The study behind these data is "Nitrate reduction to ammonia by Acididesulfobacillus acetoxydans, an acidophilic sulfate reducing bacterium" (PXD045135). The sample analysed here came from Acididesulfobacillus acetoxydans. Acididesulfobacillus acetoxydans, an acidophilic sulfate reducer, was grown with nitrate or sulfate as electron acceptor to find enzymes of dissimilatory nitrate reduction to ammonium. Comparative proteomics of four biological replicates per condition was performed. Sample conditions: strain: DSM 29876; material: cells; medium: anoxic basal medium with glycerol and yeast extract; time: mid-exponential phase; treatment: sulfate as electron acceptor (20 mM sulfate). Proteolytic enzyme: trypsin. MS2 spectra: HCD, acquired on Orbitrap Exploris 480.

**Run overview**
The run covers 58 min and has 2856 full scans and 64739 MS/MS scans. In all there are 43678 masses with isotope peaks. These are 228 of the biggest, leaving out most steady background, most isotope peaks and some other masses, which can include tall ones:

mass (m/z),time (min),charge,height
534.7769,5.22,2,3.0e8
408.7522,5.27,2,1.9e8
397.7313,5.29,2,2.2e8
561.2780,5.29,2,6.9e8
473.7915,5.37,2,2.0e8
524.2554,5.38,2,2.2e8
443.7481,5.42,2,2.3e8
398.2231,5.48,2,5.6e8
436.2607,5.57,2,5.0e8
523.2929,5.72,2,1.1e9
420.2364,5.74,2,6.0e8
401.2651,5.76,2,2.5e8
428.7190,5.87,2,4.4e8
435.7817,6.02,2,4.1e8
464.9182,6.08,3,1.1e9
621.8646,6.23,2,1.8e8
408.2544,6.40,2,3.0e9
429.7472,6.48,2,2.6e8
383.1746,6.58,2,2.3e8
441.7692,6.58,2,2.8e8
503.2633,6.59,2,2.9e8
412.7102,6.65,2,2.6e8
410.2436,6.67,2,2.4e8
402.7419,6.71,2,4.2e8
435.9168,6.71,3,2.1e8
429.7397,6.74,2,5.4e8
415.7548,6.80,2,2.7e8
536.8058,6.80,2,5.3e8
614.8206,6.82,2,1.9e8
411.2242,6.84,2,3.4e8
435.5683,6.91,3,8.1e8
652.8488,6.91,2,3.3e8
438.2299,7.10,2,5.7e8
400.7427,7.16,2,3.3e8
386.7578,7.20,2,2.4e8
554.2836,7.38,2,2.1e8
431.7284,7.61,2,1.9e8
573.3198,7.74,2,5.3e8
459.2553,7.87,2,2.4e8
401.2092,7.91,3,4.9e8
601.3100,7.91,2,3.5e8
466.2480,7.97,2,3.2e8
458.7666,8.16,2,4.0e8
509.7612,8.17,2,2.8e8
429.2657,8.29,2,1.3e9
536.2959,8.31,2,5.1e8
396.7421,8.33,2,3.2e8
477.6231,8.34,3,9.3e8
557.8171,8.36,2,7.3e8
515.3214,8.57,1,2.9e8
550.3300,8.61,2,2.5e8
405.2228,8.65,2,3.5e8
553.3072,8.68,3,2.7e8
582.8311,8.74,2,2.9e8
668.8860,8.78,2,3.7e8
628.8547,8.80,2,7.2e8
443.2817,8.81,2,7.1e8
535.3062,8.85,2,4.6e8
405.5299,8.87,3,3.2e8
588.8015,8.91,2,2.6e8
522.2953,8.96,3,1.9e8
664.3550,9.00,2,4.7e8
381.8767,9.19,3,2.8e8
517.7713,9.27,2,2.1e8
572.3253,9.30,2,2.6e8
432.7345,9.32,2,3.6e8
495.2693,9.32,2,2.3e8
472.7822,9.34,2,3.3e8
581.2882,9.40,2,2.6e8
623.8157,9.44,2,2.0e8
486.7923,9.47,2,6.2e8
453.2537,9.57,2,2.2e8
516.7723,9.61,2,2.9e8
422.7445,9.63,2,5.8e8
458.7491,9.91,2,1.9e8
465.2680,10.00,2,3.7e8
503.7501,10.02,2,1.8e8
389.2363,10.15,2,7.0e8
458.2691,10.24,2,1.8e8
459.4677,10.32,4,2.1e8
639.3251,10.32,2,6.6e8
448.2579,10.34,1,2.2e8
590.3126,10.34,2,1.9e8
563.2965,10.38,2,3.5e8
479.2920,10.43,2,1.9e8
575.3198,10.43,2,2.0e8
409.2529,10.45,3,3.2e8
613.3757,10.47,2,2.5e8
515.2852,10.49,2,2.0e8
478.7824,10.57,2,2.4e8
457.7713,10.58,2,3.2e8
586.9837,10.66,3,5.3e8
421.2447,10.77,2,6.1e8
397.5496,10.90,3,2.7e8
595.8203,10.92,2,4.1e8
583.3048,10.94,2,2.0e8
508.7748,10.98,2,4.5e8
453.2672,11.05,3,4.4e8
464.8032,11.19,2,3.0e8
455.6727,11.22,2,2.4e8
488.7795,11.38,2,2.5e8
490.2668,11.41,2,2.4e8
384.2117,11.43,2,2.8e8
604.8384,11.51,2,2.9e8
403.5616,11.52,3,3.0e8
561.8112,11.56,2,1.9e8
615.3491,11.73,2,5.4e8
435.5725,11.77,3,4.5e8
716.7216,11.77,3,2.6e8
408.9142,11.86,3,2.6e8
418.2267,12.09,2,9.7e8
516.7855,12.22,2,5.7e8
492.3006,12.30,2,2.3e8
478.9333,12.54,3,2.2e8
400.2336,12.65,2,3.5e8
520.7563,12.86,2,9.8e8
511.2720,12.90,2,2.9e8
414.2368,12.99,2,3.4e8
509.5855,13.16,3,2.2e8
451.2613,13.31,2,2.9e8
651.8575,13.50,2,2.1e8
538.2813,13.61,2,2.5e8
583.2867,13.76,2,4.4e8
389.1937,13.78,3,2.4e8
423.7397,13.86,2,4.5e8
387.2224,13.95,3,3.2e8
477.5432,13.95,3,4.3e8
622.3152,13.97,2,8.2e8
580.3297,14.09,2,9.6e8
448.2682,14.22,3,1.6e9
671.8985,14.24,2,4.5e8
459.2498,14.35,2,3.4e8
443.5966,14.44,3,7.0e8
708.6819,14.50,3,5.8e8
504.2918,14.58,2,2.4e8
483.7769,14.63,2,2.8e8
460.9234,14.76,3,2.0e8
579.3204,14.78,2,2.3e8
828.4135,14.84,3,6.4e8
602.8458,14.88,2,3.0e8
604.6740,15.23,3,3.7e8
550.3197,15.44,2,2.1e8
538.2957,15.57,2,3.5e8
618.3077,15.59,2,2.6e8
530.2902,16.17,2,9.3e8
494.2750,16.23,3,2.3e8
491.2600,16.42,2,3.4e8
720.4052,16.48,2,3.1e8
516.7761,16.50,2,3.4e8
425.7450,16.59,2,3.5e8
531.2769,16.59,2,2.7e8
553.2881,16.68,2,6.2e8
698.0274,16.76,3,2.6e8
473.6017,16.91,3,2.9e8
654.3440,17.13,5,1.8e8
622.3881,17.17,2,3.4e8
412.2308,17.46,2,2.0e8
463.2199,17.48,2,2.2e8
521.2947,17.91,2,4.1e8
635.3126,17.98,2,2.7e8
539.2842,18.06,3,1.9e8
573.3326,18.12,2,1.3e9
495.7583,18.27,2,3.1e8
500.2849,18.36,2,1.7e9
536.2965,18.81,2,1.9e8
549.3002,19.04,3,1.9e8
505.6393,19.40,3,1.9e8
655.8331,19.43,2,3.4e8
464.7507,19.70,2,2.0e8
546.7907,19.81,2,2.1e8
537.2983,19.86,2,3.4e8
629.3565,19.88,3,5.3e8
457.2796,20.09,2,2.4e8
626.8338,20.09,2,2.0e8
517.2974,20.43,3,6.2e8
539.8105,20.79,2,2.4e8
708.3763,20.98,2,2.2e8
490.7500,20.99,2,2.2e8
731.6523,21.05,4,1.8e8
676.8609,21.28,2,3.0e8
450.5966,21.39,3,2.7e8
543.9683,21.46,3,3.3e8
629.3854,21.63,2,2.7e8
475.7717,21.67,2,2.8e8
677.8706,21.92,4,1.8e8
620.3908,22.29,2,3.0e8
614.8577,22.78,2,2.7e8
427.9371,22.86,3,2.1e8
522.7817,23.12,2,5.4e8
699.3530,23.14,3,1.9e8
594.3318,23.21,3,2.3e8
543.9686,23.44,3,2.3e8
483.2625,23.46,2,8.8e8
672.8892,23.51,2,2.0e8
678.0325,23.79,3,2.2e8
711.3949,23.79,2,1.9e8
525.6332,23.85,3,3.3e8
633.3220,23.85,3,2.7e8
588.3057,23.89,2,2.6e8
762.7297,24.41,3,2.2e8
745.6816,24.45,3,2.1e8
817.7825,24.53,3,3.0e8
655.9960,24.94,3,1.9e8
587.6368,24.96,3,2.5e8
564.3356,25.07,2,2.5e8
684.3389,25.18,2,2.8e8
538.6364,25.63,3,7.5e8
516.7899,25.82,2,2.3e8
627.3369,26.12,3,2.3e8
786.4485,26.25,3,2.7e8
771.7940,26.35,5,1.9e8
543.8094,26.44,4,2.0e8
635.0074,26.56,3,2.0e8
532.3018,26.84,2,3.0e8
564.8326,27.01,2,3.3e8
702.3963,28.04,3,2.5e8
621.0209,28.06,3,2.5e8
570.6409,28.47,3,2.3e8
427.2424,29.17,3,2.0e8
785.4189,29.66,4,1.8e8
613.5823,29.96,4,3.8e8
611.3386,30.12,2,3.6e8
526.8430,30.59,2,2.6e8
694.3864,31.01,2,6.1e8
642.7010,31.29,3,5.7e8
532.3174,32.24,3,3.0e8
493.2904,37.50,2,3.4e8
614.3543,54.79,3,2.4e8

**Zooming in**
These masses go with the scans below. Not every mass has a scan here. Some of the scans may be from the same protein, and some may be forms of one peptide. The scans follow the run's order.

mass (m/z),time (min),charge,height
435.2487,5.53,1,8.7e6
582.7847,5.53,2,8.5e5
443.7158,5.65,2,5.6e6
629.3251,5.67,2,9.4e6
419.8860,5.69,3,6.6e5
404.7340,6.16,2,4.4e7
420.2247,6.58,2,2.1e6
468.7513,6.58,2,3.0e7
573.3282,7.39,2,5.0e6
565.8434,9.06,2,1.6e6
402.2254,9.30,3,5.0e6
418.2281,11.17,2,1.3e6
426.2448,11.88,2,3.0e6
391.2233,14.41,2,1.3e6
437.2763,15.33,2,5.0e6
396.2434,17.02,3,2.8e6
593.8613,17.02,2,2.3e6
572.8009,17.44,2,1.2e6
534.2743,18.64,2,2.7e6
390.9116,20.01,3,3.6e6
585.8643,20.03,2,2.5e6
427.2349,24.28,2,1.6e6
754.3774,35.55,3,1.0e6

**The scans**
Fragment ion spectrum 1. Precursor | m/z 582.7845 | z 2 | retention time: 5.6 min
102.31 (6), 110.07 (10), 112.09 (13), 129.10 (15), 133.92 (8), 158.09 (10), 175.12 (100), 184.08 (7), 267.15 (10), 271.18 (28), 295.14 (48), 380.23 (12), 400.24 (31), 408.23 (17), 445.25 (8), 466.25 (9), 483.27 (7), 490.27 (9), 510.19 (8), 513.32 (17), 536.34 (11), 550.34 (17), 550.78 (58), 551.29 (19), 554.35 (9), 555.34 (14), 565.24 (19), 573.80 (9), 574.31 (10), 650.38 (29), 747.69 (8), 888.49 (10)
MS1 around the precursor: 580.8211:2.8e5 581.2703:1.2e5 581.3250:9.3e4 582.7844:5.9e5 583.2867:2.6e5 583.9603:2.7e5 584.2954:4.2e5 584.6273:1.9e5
Possible peptides: {"M[Oxidation]ETHHLPQR": 0.99}
Interpreted peaks:
110.07,imm H
112.09,imm R-NH3
158.09,y1-NH3
175.12,y1
400.24,y3
513.32,y4
650.38,y5
888.49,y7

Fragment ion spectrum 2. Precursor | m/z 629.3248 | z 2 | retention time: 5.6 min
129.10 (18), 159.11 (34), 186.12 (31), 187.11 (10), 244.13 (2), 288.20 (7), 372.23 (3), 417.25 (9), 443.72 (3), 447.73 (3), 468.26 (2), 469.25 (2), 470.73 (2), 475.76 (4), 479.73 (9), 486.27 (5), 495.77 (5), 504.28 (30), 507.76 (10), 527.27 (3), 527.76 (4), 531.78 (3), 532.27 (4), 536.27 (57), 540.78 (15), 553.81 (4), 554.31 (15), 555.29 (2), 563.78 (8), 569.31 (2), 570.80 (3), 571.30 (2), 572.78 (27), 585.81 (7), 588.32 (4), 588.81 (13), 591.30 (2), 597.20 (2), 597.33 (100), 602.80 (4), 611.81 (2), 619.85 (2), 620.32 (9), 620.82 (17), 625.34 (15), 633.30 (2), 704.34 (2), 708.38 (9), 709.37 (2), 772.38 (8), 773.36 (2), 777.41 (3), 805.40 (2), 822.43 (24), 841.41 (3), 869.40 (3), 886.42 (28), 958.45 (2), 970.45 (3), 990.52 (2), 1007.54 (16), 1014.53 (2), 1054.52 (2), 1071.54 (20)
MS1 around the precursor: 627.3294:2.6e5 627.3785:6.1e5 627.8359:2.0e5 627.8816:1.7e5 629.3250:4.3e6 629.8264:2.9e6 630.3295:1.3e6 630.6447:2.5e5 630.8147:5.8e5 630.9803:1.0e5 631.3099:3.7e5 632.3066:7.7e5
Possible peptides: {"SVGKNM[Oxidation]AHERI": 0.99}
Interpreted peaks:
159.11,a2
186.12,int GK
187.11,b2
244.13,b3
288.20,y2
372.23,b4
417.25,y3
443.72,y7^2
468.26,b5-H2O
469.25,b5-NH3
475.76,y8-CH4SO^2
486.27,b5
504.28,y9-CH4SO^2
507.76,y8^2
527.27,y9-H2O^2
527.76,y9-NH3^2
536.27,y9^2
553.81,y10-CH4SO^2
554.31,y4
563.78,b10^2
569.31,b6-CH4SO
585.81,y10^2
597.33,p-CH4SO^2
620.32,p-H2O^2
620.82,p-NH3^2
625.34,y5
633.30,b6
704.34,b7
708.38,y6-CH4SO
772.38,y6
822.43,y7-CH4SO
841.41,b8
869.40,y7-NH3
886.42,y7
970.45,b9
1007.54,y9-CH4SO
1014.53,y8
1054.52,y9-NH3
1071.54,y9

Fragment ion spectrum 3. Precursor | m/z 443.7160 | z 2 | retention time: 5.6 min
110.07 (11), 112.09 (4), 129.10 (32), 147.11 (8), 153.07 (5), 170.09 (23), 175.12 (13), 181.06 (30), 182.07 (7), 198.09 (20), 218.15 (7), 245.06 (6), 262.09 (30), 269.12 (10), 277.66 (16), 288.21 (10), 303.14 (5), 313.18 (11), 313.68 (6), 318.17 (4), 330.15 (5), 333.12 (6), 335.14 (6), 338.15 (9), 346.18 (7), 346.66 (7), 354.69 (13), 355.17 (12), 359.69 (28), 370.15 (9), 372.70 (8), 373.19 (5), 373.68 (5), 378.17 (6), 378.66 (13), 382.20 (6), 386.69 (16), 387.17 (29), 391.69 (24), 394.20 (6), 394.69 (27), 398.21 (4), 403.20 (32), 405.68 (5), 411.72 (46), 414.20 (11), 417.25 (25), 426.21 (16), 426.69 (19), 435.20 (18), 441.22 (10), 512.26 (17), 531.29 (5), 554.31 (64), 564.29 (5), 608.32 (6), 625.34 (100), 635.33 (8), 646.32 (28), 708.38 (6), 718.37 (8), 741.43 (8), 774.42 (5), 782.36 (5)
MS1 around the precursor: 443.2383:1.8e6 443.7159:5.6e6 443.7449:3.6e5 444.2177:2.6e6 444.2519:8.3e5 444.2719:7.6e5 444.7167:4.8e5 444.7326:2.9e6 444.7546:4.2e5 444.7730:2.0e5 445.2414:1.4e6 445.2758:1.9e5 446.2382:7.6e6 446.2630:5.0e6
Against scan 2, this peptide measures about 371.22 Da lighter. The peaks in common include that scan's y2, y3, y4 and y5. Moved by the same mass, divided by the ion's charge: that scan's b6 to 262.09 (b2 here), b7 to 333.12 (b3 here), b10^2 to 378.17 (b6^2 here).
Possible peptides: {"NM[Oxidation]AHERI": 0.99}
Interpreted peaks:
110.07,imm H
112.09,imm R-NH3
198.09,b2-CH4SO
245.06,b2-NH3
262.09,b2
269.12,b3-CH4SO
277.66,y4^2
288.21,y2
313.18,y5^2
333.12,b3
338.15,int AHE
354.69,y6-CH4SO^2
378.17,b6^2
386.69,y6^2
411.72,p-CH4SO^2
417.25,y3
435.20,p-NH3^2
554.31,y4
608.32,y5-NH3
625.34,y5
708.38,y6-CH4SO

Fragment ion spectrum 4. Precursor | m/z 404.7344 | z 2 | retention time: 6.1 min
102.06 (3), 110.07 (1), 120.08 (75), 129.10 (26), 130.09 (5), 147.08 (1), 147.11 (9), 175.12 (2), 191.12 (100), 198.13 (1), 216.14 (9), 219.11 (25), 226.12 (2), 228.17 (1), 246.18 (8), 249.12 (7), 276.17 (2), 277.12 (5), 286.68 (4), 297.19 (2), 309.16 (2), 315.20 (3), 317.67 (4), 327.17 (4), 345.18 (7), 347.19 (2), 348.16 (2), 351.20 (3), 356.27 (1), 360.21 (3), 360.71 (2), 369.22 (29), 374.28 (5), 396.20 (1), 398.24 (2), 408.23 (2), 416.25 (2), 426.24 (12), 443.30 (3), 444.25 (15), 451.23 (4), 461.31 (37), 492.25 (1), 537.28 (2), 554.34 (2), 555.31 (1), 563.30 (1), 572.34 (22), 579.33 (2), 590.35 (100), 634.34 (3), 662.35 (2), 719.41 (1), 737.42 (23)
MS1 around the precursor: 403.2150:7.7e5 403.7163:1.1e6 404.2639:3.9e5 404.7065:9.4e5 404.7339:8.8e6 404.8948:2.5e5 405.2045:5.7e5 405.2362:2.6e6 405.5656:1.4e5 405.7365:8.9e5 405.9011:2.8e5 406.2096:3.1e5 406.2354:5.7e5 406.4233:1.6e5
Possible peptides: {"AFESKVK": 0.99}
Interpreted peaks:
102.06,imm E
120.08,imm F
129.10,y1-H2O
130.09,y1-NH3
147.11,y1
191.12,a2
198.13,int SK-H2O
216.14,int SK
219.11,b2
228.17,y2-H2O
246.18,y2
249.12,int FE-CO
277.12,int FE
286.68,y5-H2O^2
297.19,int SKV-H2O
315.20,int SKV
327.17,int ESK-H2O
345.18,int ESK
348.16,b3
356.27,y3-H2O
360.21,y6-H2O^2
369.22,y6^2
374.28,y3
443.30,y4-H2O
444.25,int ESKV
461.31,y4
492.25,int FESK
572.34,y5-H2O
590.35,y5
662.35,b6
719.41,y6-H2O
737.42,y6

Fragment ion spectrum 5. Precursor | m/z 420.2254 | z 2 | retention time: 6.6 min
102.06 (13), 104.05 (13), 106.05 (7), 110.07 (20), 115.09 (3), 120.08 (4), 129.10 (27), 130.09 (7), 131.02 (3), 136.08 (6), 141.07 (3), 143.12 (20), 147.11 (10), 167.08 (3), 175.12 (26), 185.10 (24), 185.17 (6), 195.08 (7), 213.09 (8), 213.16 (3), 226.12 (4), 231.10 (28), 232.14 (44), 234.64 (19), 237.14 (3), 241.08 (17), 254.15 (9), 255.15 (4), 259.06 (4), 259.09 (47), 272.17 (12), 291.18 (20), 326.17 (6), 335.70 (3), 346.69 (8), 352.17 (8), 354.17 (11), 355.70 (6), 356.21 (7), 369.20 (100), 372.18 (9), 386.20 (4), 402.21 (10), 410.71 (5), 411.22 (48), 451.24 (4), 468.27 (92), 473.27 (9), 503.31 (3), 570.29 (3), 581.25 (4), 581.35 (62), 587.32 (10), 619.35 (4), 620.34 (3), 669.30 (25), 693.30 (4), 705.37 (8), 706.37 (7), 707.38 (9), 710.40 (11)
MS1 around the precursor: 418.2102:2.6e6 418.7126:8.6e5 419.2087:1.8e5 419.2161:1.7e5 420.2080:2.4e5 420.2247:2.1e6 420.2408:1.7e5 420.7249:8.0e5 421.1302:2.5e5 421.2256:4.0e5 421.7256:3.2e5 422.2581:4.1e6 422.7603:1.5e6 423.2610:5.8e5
Possible peptides: {"EEIVHGR": 0.99}
Interpreted peaks:
102.06,a1
110.07,imm H
175.12,y1
185.17,int IV-CO
213.16,int IV
231.10,a2
232.14,y2
234.64,y4^2
237.14,int VH
241.08,b2-H2O
259.09,b2
291.18,y5^2
346.69,y6-H2O^2
352.17,y3-NH3
354.17,b3-H2O
355.70,y6^2
369.20,y3
372.18,b3
411.22,p-H2O^2
468.27,y4
581.35,y5
710.40,y6

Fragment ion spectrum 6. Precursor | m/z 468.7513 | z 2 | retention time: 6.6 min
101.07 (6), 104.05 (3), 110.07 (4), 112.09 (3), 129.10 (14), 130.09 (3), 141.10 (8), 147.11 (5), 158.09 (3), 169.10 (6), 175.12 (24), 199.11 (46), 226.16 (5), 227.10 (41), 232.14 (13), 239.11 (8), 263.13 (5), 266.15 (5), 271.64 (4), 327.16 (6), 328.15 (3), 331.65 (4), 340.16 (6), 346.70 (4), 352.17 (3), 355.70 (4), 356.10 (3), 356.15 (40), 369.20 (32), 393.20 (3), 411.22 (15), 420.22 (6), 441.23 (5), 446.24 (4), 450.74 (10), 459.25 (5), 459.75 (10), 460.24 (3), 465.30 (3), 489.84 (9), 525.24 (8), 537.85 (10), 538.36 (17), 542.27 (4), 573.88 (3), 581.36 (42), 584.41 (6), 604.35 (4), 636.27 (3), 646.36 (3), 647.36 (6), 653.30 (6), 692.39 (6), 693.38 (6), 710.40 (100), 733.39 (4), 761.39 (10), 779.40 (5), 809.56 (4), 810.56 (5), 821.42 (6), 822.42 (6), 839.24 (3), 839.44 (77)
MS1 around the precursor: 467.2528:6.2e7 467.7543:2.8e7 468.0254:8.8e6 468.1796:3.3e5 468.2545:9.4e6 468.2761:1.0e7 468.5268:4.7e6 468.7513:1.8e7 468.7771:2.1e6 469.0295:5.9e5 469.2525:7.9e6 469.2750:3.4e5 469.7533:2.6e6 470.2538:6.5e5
Against scan 5, the neutral mass is about 97.05 Da heavier. The two peak together, so the shorter may have broken off the longer in the ion source. Shared peaks include scan 5's y1, y2, y3, y5, y6 and y6^2. Moved by the same mass: that scan's b2 to 356.15 (b3 here).
Possible peptides: {"PEEIVHGR": 0.99}
Interpreted peaks:
110.07,imm H
112.09,imm R-NH3
158.09,y1-NH3
175.12,y1
199.11,a2
227.10,b2
232.14,y2
328.15,a3
346.70,y6-H2O^2
352.17,y3-NH3
355.70,y6^2
356.15,b3
369.20,y3
411.22,y7-H2O^2
420.22,y7^2
459.75,p-H2O^2
460.24,p-NH3^2
581.36,y5
692.39,y6-H2O
693.38,y6-NH3
710.40,y6
822.42,y7-NH3
839.44,y7
Another precursor seems to contribute: THTANQAAPPAPKPIVKK/4 at m/z 468.02, with y1 147.11, b2 239.11, b3 340.16, b5 525.24, y5 584.41, b6 653.30, y7 809.56

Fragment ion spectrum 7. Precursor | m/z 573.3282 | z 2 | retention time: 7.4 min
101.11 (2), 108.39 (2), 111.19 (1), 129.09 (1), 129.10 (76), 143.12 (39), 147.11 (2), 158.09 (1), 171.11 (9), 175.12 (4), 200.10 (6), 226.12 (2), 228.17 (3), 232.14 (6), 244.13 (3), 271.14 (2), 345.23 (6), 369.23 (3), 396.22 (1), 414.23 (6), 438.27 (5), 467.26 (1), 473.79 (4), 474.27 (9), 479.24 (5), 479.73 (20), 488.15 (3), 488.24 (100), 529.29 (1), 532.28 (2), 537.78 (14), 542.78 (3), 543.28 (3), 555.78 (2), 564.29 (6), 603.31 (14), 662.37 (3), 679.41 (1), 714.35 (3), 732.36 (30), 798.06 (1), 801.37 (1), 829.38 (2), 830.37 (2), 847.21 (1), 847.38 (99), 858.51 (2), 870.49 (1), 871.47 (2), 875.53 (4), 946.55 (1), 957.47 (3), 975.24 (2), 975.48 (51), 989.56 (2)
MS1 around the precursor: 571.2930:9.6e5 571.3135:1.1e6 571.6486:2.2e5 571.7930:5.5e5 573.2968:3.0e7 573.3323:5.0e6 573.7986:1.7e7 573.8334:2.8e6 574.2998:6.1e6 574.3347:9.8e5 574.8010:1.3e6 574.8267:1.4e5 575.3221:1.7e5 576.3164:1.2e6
Possible peptides: {"AQAPVPGRPPR": 0.90}
Interpreted peaks:
158.09,y1-NH3
175.12,y1
200.10,b2
271.14,b3
369.23,y3
438.27,y8^2
467.26,b5
473.79,y9^2
529.29,y10-NH3^2
603.31,b7-H2O
662.37,y6-NH3
679.41,y6
858.51,y8-NH3
875.53,y8
946.55,y9
Another precursor seems to contribute: AVKDEEEIGR/2 at m/z 573.30, with b2 171.11, y2 232.14, y3 345.23, y4 474.27, b5 543.28, y6 732.36, b7 801.37, y7 847.38, y8 975.48

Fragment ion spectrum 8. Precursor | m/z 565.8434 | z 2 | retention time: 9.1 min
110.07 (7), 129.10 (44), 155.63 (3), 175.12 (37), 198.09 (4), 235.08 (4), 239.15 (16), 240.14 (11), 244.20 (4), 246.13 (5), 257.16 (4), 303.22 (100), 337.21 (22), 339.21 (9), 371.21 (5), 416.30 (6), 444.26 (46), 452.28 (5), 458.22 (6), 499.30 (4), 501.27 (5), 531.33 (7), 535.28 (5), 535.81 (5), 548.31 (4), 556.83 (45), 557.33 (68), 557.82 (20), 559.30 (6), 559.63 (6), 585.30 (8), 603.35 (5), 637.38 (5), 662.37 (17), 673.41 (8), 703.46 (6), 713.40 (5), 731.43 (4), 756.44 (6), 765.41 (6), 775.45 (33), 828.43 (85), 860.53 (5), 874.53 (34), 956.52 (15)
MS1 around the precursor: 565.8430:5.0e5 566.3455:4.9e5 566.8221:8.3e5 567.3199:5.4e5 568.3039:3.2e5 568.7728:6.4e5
Possible peptides: {"QKVIMDKIR": 0.99}
Interpreted peaks:
175.12,y1
239.15,b2-H2O
240.14,b2-NH3
257.16,b2
339.21,b3-NH3
416.30,y3
531.33,y4
556.83,p-H2O^2
557.33,p-NH3^2
662.37,y5
775.45,y6
874.53,y7

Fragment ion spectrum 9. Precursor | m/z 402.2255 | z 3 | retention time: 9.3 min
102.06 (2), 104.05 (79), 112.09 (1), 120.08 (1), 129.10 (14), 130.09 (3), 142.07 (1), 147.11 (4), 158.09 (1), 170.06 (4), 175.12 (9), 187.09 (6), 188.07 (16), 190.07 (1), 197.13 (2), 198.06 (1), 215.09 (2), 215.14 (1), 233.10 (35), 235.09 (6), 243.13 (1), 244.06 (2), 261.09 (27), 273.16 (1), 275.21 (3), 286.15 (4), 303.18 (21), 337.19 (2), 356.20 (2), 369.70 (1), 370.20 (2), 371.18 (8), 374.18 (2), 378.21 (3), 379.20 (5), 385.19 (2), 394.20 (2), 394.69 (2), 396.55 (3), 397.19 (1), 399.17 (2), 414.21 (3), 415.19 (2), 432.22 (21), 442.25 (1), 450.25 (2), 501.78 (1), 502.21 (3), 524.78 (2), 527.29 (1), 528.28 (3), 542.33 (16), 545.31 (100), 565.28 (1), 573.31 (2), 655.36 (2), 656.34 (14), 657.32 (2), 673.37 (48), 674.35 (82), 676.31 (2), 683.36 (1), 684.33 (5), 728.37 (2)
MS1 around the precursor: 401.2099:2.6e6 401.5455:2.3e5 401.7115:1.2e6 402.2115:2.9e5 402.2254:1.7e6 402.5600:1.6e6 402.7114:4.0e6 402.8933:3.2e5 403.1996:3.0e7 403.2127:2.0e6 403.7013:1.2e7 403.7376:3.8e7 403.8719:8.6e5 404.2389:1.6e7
Possible peptides: {"RLVRDDQFR": 0.90}
Interpreted peaks:
112.09,imm R-NH3
120.08,imm F
158.09,y1-NH3
175.12,y1
369.70,b6-NH3^2
378.21,b6^2
396.55,p-NH3^3
442.25,b7^2
450.25,y3
524.78,y8^2
565.28,y4

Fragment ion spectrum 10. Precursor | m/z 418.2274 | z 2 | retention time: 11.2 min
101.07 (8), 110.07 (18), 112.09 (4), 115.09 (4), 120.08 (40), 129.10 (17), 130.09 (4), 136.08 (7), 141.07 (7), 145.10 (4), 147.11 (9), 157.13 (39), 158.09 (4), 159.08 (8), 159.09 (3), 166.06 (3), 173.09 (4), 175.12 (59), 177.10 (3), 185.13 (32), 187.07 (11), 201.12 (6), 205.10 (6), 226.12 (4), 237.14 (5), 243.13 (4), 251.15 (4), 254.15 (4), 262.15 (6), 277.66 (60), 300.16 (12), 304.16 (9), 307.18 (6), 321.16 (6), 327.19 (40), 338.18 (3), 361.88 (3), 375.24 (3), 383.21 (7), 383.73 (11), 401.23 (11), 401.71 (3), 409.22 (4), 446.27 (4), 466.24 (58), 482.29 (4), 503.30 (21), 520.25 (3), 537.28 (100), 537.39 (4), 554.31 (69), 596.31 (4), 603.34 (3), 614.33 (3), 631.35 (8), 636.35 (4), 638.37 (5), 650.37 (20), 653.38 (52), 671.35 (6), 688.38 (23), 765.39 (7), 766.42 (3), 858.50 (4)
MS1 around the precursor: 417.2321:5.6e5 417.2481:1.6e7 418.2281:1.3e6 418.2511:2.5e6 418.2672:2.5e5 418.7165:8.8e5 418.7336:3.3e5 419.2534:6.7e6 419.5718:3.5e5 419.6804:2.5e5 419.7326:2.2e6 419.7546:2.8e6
Possible peptides: {"FGQGALSR": 0.99}
Interpreted peaks:
101.07,imm Q
112.09,imm R-NH3
120.08,imm F
158.09,y1-NH3
175.12,y1
177.10,a2
205.10,b2
262.15,y2
307.18,y6-H2O^2
375.24,y3
409.22,p-H2O^2
446.27,y4
503.30,y5
614.33,y6-NH3
631.35,y6
671.35,y7-NH3
688.38,y7
Another precursor seems to contribute: ADIAGAYR/2 at m/z 418.72, with b2 187.07, b3 300.16, y2 338.18, y4 466.24, y5 537.28, y6 650.37, y7 765.39

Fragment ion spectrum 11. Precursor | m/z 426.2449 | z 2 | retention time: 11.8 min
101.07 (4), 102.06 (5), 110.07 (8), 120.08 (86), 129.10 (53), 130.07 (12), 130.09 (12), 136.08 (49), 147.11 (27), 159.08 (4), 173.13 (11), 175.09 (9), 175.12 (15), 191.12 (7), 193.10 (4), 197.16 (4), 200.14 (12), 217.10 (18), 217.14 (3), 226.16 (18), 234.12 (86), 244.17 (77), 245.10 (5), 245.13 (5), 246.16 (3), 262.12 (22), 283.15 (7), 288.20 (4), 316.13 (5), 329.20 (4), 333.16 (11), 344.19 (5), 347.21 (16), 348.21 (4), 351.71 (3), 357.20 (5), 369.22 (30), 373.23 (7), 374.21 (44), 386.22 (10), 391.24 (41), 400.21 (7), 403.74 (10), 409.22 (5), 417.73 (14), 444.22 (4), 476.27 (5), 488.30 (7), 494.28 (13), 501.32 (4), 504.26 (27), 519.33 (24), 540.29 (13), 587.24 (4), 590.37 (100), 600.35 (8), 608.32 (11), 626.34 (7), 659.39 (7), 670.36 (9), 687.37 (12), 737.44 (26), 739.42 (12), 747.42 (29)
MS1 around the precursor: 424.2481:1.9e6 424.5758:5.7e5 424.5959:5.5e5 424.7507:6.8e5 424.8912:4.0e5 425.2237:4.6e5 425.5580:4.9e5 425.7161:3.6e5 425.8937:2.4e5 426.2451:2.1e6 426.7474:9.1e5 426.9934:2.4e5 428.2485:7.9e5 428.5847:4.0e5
Possible peptides: {"NFAKFPK": 0.99}
Interpreted peaks:
120.08,imm F
129.10,y1-H2O
130.09,y1-NH3
147.11,y1
200.14,int AK
226.16,y2-H2O
234.12,a2
244.17,y2
245.10,b2-NH3
245.13,int FP
262.12,b2
316.13,b3-NH3
333.16,b3
344.19,b6-H2O^2
347.21,int FAK
369.22,y6^2
373.23,y3-H2O
391.24,y3
417.73,p-NH3^2
444.22,b4-NH3
494.28,int FAKF
501.32,y4-H2O
519.33,y4
590.37,y5
608.32,b5
687.37,b6-H2O
737.44,y6

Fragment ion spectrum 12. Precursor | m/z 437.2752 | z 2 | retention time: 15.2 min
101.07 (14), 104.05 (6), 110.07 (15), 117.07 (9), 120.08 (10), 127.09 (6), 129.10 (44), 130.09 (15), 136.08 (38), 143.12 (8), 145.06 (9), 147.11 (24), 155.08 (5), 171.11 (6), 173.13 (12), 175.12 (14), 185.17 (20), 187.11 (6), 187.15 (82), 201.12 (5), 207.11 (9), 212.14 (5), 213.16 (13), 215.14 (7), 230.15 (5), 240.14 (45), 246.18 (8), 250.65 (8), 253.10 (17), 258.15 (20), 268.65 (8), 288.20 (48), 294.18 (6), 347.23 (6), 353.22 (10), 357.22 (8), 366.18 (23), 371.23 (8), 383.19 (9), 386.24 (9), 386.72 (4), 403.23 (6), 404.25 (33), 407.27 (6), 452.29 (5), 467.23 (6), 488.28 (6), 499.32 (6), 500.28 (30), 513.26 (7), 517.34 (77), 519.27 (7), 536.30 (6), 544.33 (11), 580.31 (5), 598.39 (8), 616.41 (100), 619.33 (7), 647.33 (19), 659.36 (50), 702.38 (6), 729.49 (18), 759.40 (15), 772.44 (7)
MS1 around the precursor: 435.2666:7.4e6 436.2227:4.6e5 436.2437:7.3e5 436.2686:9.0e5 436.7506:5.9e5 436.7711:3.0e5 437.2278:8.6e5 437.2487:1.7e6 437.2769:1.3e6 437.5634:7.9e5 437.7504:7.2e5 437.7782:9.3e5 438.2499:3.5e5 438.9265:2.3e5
Possible peptides: {"GSIVIGTVK": 0.99}
Interpreted peaks:
117.07,a2
129.10,y1-H2O
130.09,y1-NH3
145.06,b2
147.11,y1
230.15,a3
240.14,b3-H2O
246.18,y2
258.15,b3
347.23,y3
357.22,b4
371.23,int VIGT
386.24,y4-H2O
404.25,y4
452.29,b5-H2O
499.32,y5-H2O
517.34,y5
598.39,y6-H2O
616.41,y6
729.49,y7
Another precursor seems to contribute: TIDHLFK/2 at m/z 437.25, with b2 215.14, y2 294.18, y3 407.27, b4 467.23, y4 544.33, b5 580.31, y5 659.36, y6 772.44

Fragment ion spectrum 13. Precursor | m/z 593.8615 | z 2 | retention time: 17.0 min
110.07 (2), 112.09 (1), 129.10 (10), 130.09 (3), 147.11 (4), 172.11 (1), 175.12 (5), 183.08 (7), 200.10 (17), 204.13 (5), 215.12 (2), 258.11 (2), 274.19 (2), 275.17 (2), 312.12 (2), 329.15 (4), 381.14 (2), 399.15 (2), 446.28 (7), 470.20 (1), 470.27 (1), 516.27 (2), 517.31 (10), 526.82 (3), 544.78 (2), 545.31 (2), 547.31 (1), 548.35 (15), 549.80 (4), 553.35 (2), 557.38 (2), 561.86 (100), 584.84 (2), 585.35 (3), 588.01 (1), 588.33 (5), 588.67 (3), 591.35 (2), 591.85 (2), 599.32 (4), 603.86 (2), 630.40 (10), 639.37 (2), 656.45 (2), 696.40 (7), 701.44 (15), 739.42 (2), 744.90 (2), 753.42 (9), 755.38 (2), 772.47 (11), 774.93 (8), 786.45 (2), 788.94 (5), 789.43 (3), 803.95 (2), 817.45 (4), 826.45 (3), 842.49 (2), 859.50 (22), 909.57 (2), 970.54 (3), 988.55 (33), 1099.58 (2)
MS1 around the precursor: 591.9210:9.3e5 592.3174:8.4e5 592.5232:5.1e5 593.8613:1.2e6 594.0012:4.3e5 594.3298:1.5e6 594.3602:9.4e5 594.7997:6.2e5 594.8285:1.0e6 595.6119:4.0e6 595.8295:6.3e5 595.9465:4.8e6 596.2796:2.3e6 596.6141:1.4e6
Possible peptides: {"M[Oxidation]LNRVVLIGR": 0.90}
Interpreted peaks:
112.09,imm R-NH3
175.12,y1
215.12,y2-NH3
557.38,y5
561.86,p-CH4SO^2
584.84,p-H2O^2
585.35,p-NH3^2
656.45,y6
842.49,b7
909.57,y8-NH3
Another precursor seems to contribute: AQESAALAGITR/2 at m/z 594.33, with b2 200.10, b3 329.15, y4 446.28, y5 517.31, y6 630.40, y8 772.47, y9 859.50, y10 988.55

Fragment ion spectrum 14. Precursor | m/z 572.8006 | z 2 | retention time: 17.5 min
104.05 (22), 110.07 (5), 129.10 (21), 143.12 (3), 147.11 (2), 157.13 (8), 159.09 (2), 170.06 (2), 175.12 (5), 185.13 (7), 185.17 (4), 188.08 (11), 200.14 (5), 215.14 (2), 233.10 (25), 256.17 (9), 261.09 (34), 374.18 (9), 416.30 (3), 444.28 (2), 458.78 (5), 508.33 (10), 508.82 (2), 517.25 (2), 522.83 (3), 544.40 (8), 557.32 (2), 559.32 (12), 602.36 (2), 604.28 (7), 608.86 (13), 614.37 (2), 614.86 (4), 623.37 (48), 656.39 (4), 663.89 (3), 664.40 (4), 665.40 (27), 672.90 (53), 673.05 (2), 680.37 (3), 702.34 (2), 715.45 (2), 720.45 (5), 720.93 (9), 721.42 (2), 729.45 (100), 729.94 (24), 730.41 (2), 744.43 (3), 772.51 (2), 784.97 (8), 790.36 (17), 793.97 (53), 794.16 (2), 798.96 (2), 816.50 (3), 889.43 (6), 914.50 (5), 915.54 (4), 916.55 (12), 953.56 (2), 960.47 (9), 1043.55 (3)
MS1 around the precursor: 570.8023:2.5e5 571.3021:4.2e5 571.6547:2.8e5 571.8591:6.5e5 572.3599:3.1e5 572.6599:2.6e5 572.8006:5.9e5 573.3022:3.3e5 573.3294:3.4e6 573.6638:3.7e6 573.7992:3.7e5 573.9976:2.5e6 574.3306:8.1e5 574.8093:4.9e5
Possible peptides: {"AIAVWSNGGNR": 0.90}
Interpreted peaks:
157.13,a2
159.09,imm W
175.12,y1
185.13,b2
256.17,b3
517.25,y5
604.28,y6
790.36,y7
889.43,y8
960.47,y9
Another precursor seems to contribute: MELVTESRLDKLRK/3 at m/z 573.33, with y1 147.11, b2 261.09, b3 374.18, y3 416.30, y4 544.40, y6 772.51

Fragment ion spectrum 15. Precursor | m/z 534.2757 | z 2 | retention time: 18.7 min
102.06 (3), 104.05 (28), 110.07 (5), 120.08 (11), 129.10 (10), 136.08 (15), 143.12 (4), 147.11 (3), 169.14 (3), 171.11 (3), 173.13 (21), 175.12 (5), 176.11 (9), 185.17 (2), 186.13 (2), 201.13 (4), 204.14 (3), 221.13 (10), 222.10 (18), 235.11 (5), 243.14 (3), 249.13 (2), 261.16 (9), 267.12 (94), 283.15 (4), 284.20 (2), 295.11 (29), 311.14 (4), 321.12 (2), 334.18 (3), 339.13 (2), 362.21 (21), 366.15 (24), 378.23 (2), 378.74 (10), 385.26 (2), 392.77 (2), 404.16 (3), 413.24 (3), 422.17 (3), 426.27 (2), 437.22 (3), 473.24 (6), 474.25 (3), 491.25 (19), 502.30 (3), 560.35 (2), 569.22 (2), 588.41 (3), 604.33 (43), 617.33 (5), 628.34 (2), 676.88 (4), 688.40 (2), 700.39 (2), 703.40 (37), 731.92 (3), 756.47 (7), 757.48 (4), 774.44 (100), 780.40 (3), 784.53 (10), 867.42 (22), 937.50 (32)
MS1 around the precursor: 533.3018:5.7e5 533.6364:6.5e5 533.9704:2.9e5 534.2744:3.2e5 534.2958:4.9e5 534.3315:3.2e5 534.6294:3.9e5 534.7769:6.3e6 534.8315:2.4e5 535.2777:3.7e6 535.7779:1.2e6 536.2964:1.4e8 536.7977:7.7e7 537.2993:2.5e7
Possible peptides: {"SISYDEVVR": 0.90}
Interpreted peaks:
102.06,imm E
136.08,imm Y
173.13,a2
175.12,y1
201.13,b2
243.14,y4-NH3^2
502.30,y4
617.33,y5
780.40,y6
867.42,y7
Another precursor seems to contribute: MYAVIETGGK/2 at m/z 534.78, with y1 147.11, y2 204.14, y3 261.16, b2 295.11, y4 362.21, b3 366.15, y5 491.25, y6 604.33, y7 703.40, y8 774.44, y9 937.50

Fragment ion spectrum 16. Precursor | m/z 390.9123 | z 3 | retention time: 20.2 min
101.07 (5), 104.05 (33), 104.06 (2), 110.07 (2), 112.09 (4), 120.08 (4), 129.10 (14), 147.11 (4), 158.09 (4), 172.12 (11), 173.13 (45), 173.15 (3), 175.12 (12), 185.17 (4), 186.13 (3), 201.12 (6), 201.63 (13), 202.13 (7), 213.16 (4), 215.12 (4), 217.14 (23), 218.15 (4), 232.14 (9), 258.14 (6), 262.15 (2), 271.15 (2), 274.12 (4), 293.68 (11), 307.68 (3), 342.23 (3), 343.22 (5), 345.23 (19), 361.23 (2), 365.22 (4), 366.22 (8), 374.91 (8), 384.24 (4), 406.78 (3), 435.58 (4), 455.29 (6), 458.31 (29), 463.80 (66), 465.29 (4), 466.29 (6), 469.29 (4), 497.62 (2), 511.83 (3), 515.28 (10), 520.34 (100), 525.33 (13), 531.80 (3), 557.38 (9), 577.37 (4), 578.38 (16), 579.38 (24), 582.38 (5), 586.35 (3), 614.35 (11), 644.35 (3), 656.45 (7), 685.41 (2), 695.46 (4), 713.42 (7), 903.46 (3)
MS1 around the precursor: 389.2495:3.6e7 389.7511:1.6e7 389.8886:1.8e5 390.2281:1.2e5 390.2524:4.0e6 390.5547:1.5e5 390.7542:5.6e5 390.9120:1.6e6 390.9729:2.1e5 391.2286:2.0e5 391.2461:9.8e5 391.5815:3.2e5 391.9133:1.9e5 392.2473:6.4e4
Relative to scan 13, this peptide measures about 15.99 Da lighter. Shared peaks include scan 13's y1, y5 and y6.
Possible peptides: {"MLNRVVLIGR": 0.99}
Interpreted peaks:
104.05,imm M
112.09,imm R-NH3
158.09,y1-NH3
175.12,y1
185.17,int VL-CO
213.16,int VL
215.12,y2-NH3
217.14,a2
232.14,y2
258.14,b4^2
271.15,int NR
307.68,b5^2
345.23,y3
384.24,int LNR
406.78,y7^2
455.29,y8-NH3^2
458.31,y4
463.80,y8^2
469.29,int NRVV
511.83,y9-NH3^2
515.28,b4
520.34,y9^2
557.38,y5
586.35,a5
614.35,b5
656.45,y6
713.42,b6

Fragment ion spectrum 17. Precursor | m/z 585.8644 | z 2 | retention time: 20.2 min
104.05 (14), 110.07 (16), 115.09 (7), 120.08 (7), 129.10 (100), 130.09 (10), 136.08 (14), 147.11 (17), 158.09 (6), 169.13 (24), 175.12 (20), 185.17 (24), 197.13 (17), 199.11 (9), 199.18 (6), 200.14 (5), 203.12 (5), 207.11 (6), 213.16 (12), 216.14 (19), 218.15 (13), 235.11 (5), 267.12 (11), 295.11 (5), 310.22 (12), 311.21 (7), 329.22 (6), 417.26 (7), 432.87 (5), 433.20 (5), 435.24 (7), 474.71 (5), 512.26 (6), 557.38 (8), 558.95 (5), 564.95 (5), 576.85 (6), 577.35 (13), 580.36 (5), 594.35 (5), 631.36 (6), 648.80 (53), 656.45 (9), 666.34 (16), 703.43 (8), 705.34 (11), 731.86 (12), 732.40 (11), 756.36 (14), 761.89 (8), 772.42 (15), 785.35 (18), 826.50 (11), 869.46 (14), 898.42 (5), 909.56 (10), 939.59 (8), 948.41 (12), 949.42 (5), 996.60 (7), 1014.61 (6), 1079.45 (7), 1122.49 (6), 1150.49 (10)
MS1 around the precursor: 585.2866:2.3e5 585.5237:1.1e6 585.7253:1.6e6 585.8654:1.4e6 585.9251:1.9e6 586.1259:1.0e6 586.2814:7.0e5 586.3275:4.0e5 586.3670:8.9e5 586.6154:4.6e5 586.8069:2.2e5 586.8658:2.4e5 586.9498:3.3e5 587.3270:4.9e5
Same neutral mass as scan 16, in a different charge state and at about the same time. Recurring here: scan 16's y1, y5 and y6.
Possible peptides: {"MLNRVVLIGR": 0.90}
Interpreted peaks:
104.05,imm M
158.09,y1-NH3
175.12,y1
557.38,y5
577.35,p-NH3^2
656.45,y6
826.50,b7
909.56,y8-NH3
939.59,b8
996.60,b9

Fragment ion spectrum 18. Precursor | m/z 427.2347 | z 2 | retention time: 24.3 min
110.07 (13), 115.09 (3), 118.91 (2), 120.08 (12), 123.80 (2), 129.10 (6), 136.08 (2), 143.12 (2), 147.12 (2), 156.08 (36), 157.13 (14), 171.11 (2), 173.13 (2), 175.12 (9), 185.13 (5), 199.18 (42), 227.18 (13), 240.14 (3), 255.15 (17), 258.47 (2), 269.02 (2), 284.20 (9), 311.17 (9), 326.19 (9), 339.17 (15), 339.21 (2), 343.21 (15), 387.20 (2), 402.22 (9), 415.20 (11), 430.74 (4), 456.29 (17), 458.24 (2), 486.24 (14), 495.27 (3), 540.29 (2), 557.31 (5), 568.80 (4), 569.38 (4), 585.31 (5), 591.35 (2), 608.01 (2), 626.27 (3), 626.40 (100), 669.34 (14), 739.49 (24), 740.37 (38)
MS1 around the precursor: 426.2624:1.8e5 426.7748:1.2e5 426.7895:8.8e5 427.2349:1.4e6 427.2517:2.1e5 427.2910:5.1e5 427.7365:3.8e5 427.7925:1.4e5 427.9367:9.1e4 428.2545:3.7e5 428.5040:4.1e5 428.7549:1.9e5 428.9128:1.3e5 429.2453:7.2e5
Possible peptides: {"IAD[Dehydrated]GIFVH": 0.85}
Interpreted peaks:
110.07,imm H
120.08,imm F
156.08,y1
157.13,a2
185.13,b2
255.15,y2
311.17,a4
339.17,b4
402.22,y3
415.20,int D[Dehydrated]GIF
669.34,y6
740.37,y7

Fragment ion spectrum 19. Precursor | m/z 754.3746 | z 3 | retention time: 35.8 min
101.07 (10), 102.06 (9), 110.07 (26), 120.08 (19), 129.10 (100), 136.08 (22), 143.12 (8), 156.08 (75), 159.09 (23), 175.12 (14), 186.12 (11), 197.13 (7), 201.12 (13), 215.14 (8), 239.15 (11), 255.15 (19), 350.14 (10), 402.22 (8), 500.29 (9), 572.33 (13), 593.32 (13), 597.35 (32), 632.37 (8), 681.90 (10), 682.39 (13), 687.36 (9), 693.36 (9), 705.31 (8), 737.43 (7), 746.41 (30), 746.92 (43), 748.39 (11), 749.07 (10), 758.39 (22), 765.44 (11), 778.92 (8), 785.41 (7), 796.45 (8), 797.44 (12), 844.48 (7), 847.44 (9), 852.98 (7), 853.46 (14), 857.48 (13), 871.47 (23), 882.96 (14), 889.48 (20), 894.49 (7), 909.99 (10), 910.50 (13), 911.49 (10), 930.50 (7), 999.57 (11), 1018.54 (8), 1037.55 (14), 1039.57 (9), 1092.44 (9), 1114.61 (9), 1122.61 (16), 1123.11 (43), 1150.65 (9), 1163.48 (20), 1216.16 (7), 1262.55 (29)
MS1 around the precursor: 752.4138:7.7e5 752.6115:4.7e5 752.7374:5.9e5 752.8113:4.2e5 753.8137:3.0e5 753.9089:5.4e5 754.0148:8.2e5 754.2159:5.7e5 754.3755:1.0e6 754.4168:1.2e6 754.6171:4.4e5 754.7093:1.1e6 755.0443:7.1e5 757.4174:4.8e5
Relative to scan 18, the neutral mass is about 1407.65 Da heavier. Shared peaks include scan 18's y1, y2 and y3.
Possible peptides: {"ADYFAHNASDAVKIADGIFVH": 0.99}
Interpreted peaks:
110.07,imm H
120.08,imm F
136.08,imm Y
156.08,y1
255.15,y2
350.14,b3
402.22,y3
500.29,y9^2
572.33,y5
705.31,b6
758.39,y7
778.92,y15^2
847.44,y16^2
853.46,y8-H2O
871.47,y8
882.96,y17^2
999.57,y9
1092.44,b10
1163.48,b11
1262.55,b12

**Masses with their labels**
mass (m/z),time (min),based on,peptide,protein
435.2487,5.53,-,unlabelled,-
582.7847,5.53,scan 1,M[Oxidation]ETHHLPQR,"Cytochrome b561, bacterial/Ni-hydrogenase (A0A8S0X3K9)"
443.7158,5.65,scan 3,NM[Oxidation]AHERI,"Cytochrome b561, bacterial/Ni-hydrogenase (A0A8S0X3K9)"
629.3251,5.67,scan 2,SVGKNM[Oxidation]AHERI,"Cytochrome b561, bacterial/Ni-hydrogenase (A0A8S0X3K9)"
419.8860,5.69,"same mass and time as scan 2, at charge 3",SVGKNM[Oxidation]AHERI,"Cytochrome b561, bacterial/Ni-hydrogenase (A0A8S0X3K9)"
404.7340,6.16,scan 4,AFESKVK,Probable membrane transporter protein (A0A8S0XB26)
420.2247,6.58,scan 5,EEIVHGR,Flagellar Assembly Protein A N-terminal region domain-containing protein (A0A8S0WHV0)
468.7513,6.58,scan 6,PEEIVHGR,Flagellar Assembly Protein A N-terminal region domain-containing protein (A0A8S0WHV0)
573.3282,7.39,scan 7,AQAPVPGRPPR,Flagellar Assembly Protein A N-terminal region domain-containing protein (A0A8S0WHV0)
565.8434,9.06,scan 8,QKVIMDKIR,DeoR-type HTH domain protein (A0A8S0XWA7)
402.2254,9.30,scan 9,RLVRDDQFR,Uridine kinase (A0A8S0VWP1)
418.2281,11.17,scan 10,FGQGALSR,DeoR-type HTH domain protein (A0A8S0XWA7)
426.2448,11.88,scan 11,NFAKFPK,Flagellar Assembly Protein A N-terminal region domain-containing protein (A0A8S0WHV0)
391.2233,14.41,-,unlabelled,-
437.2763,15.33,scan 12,GSIVIGTVK,Cobalamin (Vitamin B12)-binding domain protein (A0A8S0W7H8)
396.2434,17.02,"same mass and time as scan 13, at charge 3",M[Oxidation]LNRVVLIGR,Single-stranded DNA-binding protein (A0A8S0W6F2)
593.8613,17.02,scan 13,M[Oxidation]LNRVVLIGR,Single-stranded DNA-binding protein (A0A8S0W6F2)
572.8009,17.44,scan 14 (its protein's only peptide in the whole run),AIAVWSNGGNR,Stage 0 sporulation protein A homolog (A0A8S0XVE5) (rests on one peptide)
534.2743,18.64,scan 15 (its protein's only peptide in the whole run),SISYDEVVR,Glycosyl transferase (A0A8S0XV17) (rests on one peptide)
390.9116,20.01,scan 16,MLNRVVLIGR,Single-stranded DNA-binding protein (A0A8S0W6F2)
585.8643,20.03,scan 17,MLNRVVLIGR,Single-stranded DNA-binding protein (A0A8S0W6F2)
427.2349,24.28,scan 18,IAD[Dehydrated]GIFVH,Cobalamin (Vitamin B12)-binding domain protein (A0A8S0W7H8)
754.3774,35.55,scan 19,ADYFAHNASDAVKIADGIFVH,Cobalamin (Vitamin B12)-binding domain protein (A0A8S0W7H8)

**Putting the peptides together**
- Scans 1, 2 and 3: 3 peptides of Cytochrome b561, bacterial/Ni-hydrogenase (DEACI_0832, A0A8S0X3K9). These scans cover residues 1-9 and 189-199 of its 199 residues.
- Scans 5, 6, 7 and 11: 4 peptides of Flagellar Assembly Protein A N-terminal region domain-containing protein (DEACI_0234, A0A8S0WHV0). These scans cover residues 2-9, 244-254 and 476-482 of its 687 residues.
- Scans 8 and 10: 2 peptides of DeoR-type HTH domain protein (DEACI_1560, A0A8S0XWA7). These scans cover residues 8-16 and 213-220 of its 260 residues.
- Scans 12, 18 and 19: 3 peptides of Cobalamin (Vitamin B12)-binding domain protein (DEACI_1432, A0A8S0W7H8). These scans cover residues 89-97 and 189-209 of its 209 residues.